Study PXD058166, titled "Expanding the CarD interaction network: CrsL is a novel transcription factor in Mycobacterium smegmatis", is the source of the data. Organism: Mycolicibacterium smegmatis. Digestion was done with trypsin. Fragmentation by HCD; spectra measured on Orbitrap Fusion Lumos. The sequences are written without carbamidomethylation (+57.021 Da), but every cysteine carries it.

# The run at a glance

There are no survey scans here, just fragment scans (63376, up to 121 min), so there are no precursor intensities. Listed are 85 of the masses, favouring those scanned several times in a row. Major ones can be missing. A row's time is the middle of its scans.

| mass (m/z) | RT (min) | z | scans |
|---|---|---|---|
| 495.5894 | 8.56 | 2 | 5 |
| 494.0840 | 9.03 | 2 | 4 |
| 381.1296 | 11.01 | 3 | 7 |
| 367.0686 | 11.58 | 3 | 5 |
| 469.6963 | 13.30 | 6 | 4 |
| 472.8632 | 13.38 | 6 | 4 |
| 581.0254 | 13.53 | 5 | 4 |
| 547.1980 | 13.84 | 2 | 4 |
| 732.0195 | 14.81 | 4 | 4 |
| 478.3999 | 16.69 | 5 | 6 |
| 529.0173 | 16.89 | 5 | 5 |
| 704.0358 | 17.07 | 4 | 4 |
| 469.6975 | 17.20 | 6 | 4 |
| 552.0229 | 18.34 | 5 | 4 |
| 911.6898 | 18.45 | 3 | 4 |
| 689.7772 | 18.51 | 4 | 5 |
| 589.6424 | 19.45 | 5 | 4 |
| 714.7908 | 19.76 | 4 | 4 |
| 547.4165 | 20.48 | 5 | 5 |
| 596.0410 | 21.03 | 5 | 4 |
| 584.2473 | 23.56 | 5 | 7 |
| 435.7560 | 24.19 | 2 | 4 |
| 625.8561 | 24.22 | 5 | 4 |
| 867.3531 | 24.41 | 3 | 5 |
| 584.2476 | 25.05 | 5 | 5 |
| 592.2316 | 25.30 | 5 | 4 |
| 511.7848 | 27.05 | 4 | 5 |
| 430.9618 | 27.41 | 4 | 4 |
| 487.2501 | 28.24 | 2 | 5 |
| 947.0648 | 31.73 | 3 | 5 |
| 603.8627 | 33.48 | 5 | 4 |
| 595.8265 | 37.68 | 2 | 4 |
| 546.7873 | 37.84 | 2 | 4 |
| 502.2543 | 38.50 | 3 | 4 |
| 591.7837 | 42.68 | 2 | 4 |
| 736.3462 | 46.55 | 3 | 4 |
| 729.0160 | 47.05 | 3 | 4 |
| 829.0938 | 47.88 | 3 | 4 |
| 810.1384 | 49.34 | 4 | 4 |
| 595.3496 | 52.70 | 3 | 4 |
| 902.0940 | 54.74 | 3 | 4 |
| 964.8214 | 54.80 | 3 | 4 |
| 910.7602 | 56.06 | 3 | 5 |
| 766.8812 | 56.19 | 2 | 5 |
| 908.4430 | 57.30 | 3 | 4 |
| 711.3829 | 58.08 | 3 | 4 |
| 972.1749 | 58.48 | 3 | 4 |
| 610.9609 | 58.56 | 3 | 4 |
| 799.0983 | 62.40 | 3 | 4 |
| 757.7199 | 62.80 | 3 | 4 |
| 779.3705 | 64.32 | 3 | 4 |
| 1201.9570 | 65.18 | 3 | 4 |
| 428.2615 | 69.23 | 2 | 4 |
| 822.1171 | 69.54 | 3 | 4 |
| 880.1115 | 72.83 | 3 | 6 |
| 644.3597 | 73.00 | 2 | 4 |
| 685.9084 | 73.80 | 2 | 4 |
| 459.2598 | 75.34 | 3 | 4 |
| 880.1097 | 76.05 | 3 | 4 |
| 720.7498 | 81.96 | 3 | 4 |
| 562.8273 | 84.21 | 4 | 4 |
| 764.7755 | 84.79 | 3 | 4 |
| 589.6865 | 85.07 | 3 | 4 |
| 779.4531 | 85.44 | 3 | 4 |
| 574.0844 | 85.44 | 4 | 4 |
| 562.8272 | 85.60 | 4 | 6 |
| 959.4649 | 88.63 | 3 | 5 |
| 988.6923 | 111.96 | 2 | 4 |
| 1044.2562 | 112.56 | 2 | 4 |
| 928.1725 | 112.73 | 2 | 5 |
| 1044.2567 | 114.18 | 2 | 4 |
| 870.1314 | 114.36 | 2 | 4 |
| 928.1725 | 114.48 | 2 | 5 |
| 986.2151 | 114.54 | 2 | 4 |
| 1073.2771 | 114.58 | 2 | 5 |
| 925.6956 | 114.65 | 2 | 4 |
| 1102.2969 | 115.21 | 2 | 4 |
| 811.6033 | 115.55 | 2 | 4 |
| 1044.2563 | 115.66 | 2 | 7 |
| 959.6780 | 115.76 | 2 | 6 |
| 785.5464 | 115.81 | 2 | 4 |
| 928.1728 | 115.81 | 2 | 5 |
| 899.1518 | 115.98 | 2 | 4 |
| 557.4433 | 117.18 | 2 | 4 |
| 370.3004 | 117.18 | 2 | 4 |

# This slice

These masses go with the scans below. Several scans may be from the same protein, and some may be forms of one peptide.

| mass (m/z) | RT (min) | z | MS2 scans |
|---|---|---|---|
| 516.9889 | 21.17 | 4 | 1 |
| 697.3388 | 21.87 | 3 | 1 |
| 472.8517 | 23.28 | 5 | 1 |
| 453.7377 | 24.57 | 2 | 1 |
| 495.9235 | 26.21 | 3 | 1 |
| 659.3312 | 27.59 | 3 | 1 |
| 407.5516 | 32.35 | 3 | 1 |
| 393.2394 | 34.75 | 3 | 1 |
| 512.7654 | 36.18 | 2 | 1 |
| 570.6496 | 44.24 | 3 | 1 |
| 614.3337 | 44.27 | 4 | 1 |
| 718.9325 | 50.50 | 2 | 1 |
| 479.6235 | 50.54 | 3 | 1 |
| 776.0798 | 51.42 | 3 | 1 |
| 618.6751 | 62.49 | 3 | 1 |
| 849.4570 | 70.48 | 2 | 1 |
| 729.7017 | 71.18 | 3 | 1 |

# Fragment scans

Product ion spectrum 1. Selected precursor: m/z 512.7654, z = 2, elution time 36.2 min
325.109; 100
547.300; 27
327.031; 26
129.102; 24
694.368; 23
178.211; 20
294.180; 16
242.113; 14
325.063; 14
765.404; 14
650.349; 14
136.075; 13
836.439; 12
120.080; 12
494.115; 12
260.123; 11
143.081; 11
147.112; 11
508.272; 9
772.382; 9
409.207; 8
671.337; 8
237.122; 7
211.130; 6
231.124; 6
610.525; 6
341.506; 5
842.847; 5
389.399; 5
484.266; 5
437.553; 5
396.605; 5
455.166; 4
Assignments: 547.300 y5, 694.368 y6, 765.404 y7, 836.439 y8, 260.123 b3, 242.113 b3-H2O, 120.080 imm. F
Proposed peptide: STAAFGMALR
Chance of being right: 90%
Source protein: Cob(I)alamin adenosyltransferase (cobA, I7G0D8)
Likely interfering peptide: EALKPEVTYVDFK/3 at m/z 513.61, with 147.112 y1, 294.180 y2, 409.207 y3, 508.272 y4, 671.337 y5, 772.382 y6

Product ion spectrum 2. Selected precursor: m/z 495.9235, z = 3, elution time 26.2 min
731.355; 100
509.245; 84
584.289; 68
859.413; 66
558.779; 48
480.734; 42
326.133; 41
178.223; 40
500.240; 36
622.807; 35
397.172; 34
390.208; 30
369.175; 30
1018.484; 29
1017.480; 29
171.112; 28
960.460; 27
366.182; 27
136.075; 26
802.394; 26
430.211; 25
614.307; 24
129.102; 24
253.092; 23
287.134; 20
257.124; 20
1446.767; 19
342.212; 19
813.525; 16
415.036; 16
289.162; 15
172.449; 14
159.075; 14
Assignments: 289.162 y3, 390.208 y4, 584.289 y6, 731.355 y7, 366.182 y7++, 802.394 y8, 859.413 y9, 430.211 y9++, 960.460 y10, 480.734 y10++, 1017.480 y11, 509.245 y11++, 558.779 y12++, 622.807 y14++, 500.240 y11-H2O++, 159.075 internal GT, 171.112 internal LG, 287.134 internal GTGA, 1018.484 y11 iso1
Proposed peptide: GALGAVGTGAFGHTGGR
Chance of being right: 99%
Source protein: Caax amino protease family protein (MSMEG_5821, A0R4G2)

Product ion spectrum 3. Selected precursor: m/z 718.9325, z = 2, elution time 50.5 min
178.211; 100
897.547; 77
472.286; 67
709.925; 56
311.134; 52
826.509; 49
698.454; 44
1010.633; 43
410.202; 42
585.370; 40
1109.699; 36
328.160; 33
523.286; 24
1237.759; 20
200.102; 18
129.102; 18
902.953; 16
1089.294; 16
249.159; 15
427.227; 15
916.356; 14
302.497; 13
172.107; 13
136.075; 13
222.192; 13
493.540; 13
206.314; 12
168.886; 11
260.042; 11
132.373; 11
Assignments: 472.286 y4, 585.370 y5, 698.454 y6, 826.509 y7, 897.547 y8, 1010.633 y9, 1109.699 y10, 1237.759 y11, 200.102 b2, 328.160 b3, 427.227 b4, 311.134 b3-NH3, 410.202 b4-NH3, 523.286 b5-NH3, 172.107 a2, 709.925 precursor-H2O++
Proposed peptide: QAQVLAQILPTVR
Chance of being right: 99%
Source protein: inositol-phosphate phosphatase (suhB, I7FCA6)

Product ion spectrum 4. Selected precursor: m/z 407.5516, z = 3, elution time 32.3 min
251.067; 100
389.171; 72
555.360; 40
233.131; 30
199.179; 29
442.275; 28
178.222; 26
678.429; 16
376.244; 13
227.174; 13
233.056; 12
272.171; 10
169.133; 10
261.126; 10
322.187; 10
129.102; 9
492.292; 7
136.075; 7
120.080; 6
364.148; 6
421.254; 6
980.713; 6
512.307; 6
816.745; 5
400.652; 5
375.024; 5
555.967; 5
Assignments: 322.187 y2, 421.254 y3, 492.292 y4, 120.080 imm. F
Proposed peptide: WKVGEEAVFR
Chance of being right: 75%
Source protein: Cob(I)alamin adenosyltransferase (cobA, I7G0D8), if the peptide is right

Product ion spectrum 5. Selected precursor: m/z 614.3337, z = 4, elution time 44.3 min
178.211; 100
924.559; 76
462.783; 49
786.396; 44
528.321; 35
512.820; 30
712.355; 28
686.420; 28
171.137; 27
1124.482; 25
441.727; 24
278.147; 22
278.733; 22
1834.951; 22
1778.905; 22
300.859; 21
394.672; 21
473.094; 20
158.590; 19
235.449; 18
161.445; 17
Assignments: 528.321 y4, 924.559 y8, 462.783 y8++
Proposed peptide: AAAAWKDGVFADEVVPVSIPQRK
Chance of being right: 60%
Source protein: Probable acetyl-CoA acetyltransferase (MSMEG_4920, A0R1Y7), if the peptide is right

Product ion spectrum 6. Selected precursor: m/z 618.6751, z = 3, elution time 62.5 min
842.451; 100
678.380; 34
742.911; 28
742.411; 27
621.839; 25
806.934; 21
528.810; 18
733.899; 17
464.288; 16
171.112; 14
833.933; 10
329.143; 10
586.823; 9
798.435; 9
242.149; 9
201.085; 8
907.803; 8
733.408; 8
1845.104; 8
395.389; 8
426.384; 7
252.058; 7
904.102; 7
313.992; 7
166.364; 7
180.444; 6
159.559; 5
Assignments: 464.288 y8++, 528.810 y9++, 621.839 y11++, 678.380 y12++, 742.411 y13++, 806.934 y14++, 842.451 y15++, 171.112 b2, 242.149 b3, 733.408 y13-H2O++, 733.899 y13-NH3++, 833.933 y15-NH3++, 201.085 internal AE, 329.143 internal AEQ, 742.911 y13++ iso1
Proposed peptide: AVAEQLADEAAELVLRR
Chance of being right: 90%
Source protein: inositol-phosphate phosphatase (suhB, I7FCA6)

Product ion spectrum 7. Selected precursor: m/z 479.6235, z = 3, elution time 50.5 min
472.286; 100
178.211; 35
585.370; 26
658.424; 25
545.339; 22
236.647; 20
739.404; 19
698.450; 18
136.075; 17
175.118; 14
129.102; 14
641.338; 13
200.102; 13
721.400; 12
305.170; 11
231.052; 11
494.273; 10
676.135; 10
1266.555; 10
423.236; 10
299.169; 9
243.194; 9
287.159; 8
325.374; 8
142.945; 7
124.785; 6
The same neutral mass as scan 3, in a different charge state and at about the same time. Shared peaks include scan 3's b2, y4, y5 and y6.
Assignments: 175.118 y1, 472.286 y4, 236.647 y4++, 585.370 y5, 698.450 y6, 200.102 b2, 739.404 b7, 721.400 b7-H2O, 299.169 internal AQV
Proposed peptide: QAQVLAQILPTVR
Chance of being right: 90%
Source protein: inositol-phosphate phosphatase (suhB, I7FCA6)

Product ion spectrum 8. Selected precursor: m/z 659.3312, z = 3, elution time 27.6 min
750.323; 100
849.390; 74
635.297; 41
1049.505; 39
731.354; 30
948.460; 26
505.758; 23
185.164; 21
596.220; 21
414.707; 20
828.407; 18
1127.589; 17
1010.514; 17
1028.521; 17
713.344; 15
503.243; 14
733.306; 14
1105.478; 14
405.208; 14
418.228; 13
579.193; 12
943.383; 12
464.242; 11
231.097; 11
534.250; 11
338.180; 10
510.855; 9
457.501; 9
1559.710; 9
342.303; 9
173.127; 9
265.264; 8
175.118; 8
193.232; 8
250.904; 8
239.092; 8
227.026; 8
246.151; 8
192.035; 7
Assignments: 175.118 y1, 405.208 y3, 534.250 y4, 635.297 y5, 750.323 y6, 849.390 y7, 948.460 y8, 1049.505 y9, 418.228 b4, 731.354 b7, 828.407 b8, 414.707 b8++, 464.242 b9++, 1028.521 b10, 1127.589 b11, 713.344 b7-H2O, 1010.514 b10-H2O, 505.758 b10-H2O++, 231.097 internal TE
Proposed peptide: TKSTPTDPVTVVDTETER
Chance of being right: 99%
Source protein: inositol-phosphate phosphatase (suhB, I7FCA6)

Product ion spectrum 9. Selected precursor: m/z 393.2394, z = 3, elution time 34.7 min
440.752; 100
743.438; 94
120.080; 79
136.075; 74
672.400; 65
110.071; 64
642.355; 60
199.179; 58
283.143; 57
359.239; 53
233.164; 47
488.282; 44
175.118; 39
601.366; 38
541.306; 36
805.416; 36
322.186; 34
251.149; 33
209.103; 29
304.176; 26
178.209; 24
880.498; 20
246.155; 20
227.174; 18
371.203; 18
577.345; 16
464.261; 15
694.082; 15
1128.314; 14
Assignments: 175.118 y1, 246.155 y2, 359.239 y3, 488.282 y4, 601.366 y5, 672.400 y6, 743.438 y7, 880.498 y8, 440.752 y8++, 577.345 b6, 209.103 internal HA, 251.149 internal LH, 322.186 internal ALH, 110.071 imm. H
Proposed peptide: IALHAALELAR
Chance of being right: 99%
Source protein: Probable acetyl-CoA acetyltransferase (MSMEG_4920, A0R1Y7)
Likely interfering peptide: ILFYTGLSHK/3 at m/z 393.56, with 227.174 b2, 371.203 y3, 541.306 y5, 642.355 y6, 805.416 y7

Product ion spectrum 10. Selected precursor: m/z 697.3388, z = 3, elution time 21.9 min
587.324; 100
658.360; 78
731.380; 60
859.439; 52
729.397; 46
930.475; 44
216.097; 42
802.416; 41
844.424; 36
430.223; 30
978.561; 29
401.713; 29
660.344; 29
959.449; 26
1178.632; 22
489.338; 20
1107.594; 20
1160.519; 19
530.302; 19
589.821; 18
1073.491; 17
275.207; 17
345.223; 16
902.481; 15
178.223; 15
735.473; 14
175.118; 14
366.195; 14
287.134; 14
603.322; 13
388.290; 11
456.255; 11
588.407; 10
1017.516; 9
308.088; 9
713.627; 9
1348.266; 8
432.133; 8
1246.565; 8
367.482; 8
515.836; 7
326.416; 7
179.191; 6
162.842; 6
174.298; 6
Assignments: 175.118 y1, 345.223 y3, 530.302 y5, 587.324 y6, 658.360 y7, 729.397 y8, 844.424 y9, 959.449 y10, 1073.491 y11, 1160.519 y12, 456.255 b4, 603.322 b5, 660.344 b6, 731.380 b7, 366.195 b7++, 802.416 b8, 401.713 b8++, 859.439 b9, 430.223 b9++, 930.475 b10, 1017.516 b11, 1246.565 b13, 902.481 a10, 216.097 internal GAS, 287.134 internal AGAS, 432.133 internal SNDD
Proposed peptide: RAEVFGAAGASNDDAAGGQAVR
Chance of being right: 99%
Source protein: inositol-phosphate phosphatase (suhB, I7FCA6)

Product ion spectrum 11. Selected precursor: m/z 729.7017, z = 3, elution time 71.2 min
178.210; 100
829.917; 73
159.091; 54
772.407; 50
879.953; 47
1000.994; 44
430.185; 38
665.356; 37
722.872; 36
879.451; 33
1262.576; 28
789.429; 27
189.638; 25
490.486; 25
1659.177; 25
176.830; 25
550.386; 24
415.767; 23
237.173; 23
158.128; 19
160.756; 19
Assignments: 665.356 y12++, 722.872 y13++, 772.407 y14++, 829.917 y15++, 879.451 y16++, 1000.994 y18++, 430.185 b3, 159.091 imm. W, 879.953 y16++ iso1
Proposed peptide: WGWVDVDDVVSTLTERPGR
Chance of being right: 90%
Source protein: Cob(I)alamin adenosyltransferase (cobA, I7G0D8)

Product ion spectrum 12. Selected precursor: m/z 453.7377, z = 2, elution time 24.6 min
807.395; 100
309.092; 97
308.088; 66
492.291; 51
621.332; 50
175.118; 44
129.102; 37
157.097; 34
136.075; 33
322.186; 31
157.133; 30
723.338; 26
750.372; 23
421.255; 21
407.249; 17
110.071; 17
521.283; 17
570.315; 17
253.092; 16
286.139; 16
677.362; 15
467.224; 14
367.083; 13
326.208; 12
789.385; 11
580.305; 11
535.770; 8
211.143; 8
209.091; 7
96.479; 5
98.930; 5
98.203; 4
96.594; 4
Assignments: 175.118 y1, 322.186 y2, 421.255 y3, 492.291 y4, 621.332 y5, 750.372 y6, 807.395 y7, 157.097 b2, 286.139 b3, 789.385 y7-H2O, 129.102 a2
Proposed peptide: VGEEAVFR
Chance of being right: 99%
Source protein: Cob(I)alamin adenosyltransferase (cobA, I7G0D8)
Likely interfering peptide: LRHYLPIYER/3 at m/z 453.92, with 407.249 b3, 467.224 y3, 570.315 b4, 580.305 y4, 677.362 y5

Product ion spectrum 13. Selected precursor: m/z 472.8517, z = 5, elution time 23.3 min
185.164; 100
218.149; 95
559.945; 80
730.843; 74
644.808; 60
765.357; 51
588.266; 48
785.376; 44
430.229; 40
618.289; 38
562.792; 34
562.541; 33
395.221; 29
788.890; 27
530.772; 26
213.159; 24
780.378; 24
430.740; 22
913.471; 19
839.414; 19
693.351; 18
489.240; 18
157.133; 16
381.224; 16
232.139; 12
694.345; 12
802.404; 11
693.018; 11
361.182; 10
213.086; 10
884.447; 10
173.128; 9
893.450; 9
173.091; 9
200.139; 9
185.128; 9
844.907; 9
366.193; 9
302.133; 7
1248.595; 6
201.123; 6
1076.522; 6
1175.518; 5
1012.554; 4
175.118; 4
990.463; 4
Assignments: 175.118 y1, 232.139 y2, 361.182 y3, 489.240 y4, 366.193 y7++, 1175.518 y11, 588.266 y11++, 644.808 y12++, 694.345 y13++, 693.018 y19+++, 185.128 b2, 157.133 a2, 693.351 y19+++ iso1
Proposed peptide: LAVLRPGEHVLGEEEGGKQEGR
Chance of being right: 90%
Source protein: inositol-phosphate phosphatase (suhB, I7FCA6)
Likely interfering peptide: IVTATREPEKFGMPDAK/4 at m/z 473.25, with 213.159 b2, 218.149 y2, 430.229 y4, 618.289 y6, 765.357 y7, 893.450 y8, 1248.595 y11

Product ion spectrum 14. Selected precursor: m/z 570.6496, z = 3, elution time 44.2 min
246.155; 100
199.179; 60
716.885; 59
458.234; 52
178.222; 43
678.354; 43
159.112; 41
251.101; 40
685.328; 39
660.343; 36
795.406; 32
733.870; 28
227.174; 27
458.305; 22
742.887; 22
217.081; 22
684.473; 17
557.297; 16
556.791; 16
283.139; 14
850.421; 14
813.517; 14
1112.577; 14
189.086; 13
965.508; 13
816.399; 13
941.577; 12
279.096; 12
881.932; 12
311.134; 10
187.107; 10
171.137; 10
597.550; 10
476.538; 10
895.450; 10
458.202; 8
Assignments: 246.155 y2, 458.234 y4, 795.406 y7, 965.508 y9, 1112.577 y10, 556.791 y10++, 678.354 y13++, 227.174 b2, 733.870 y14-NH3++, 199.179 a2, 557.297 y10++ iso1
Proposed peptide: LLQATAFGLSHIPDAR
Chance of being right: 90%
Source protein: Caax amino protease family protein (MSMEG_5821, A0R4G2)

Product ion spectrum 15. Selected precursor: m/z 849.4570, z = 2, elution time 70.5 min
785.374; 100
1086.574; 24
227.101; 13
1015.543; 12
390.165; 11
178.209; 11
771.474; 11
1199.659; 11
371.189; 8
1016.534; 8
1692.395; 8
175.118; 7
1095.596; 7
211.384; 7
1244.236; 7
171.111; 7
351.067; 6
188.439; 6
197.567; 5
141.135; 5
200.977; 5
Assignments: 175.118 y1, 771.474 y7, 1015.543 y9, 1086.574 y10, 1199.659 y11, 171.111 b2, 371.189 b4
Proposed peptide: AVAEQLADEAAELVLR
Chance of being right: 90%
Source protein: inositol-phosphate phosphatase (suhB, I7FCA6)

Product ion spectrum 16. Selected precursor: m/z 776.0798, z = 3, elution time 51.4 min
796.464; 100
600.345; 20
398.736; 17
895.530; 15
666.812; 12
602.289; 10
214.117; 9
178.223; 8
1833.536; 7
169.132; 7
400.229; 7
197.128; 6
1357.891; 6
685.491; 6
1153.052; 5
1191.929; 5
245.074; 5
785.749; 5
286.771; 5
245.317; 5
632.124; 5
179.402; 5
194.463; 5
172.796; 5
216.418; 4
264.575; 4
Assignments: 400.229 y3, 600.345 y5, 796.464 y7, 398.736 y7++, 895.530 y8, 214.117 b3, 602.289 b12++, 666.812 b13++, 169.132 internal VP-CO, 197.128 internal VP, 245.074 internal DE
Proposed peptide: AAAAWKDGVFADEVVPVSIPQR
Chance of being right: 90%
Source protein: Probable acetyl-CoA acetyltransferase (MSMEG_4920, A0R1Y7)

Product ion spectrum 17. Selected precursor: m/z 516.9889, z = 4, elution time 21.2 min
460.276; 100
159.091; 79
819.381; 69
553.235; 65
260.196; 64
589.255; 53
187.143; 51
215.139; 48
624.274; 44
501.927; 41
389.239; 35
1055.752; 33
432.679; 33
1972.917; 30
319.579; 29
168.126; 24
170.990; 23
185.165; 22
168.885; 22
Assignments: 260.196 y2, 389.239 y3, 460.276 y4, 553.235 b11++, 624.274 b13++, 159.091 imm. W
Proposed peptide: KHGSDDDHAAAAADGWAEIK
Chance of being right: 90%
Source protein: Cob(I)alamin adenosyltransferase (cobA, I7G0D8)

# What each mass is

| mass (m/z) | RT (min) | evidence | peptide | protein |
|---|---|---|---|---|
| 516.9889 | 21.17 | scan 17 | KHGSDDDHAAAAADGWAEIK | cobA |
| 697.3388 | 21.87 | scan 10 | RAEVFGAAGASNDDAAGGQAVR | suhB |
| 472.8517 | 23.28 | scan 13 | LAVLRPGEHVLGEEEGGKQEGR | suhB |
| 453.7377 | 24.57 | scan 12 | VGEEAVFR | cobA |
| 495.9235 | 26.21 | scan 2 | GALGAVGTGAFGHTGGR | Caax amino protease family protein (A0R4G2) |
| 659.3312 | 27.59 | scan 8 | TKSTPTDPVTVVDTETER | suhB |
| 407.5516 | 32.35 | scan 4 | WKVGEEAVFR (uncertain) | cobA, if the peptide is right |
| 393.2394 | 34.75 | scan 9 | IALHAALELAR | MSMEG_4920 |
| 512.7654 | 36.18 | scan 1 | STAAFGMALR | cobA |
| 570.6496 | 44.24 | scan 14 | LLQATAFGLSHIPDAR | Caax amino protease family protein (A0R4G2) |
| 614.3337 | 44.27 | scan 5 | AAAAWKDGVFADEVVPVSIPQRK (uncertain) | MSMEG_4920, if the peptide is right |
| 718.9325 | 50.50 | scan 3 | QAQVLAQILPTVR | suhB |
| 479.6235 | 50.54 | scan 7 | QAQVLAQILPTVR | suhB |
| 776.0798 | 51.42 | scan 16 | AAAAWKDGVFADEVVPVSIPQR | MSMEG_4920 |
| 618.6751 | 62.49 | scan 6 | AVAEQLADEAAELVLRR | suhB |
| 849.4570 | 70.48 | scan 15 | AVAEQLADEAAELVLR | suhB |
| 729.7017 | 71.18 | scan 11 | WGWVDVDDVVSTLTERPGR | cobA |

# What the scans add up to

- Scans 1, 11, 12 and 17: 4 peptides of Cob(I)alamin adenosyltransferase (cobA, I7G0D8). These scans cover residues 36-45, 66-73, 102-121 and 143-161 of its 204 residues. Scan 4 may belong here too.
- Scans 2 and 14: 2 peptides of Caax amino protease family protein (MSMEG_5821, A0R4G2). These scans cover residues 127-159 of its 218 residues.
- Scans 3, 6, 7, 8, 10, 13 and 15: 6 peptides of inositol-phosphate phosphatase (suhB, I7FCA6). These scans cover residues 13-69, 75-96 and 191-203 of its 283 residues.
- Scans 9 and 16: 2 peptides of Probable acetyl-CoA acetyltransferase (MSMEG_4920, A0R1Y7). These scans cover residues 182-203 and 354-364 of its 388 residues. Scan 5 may belong here too.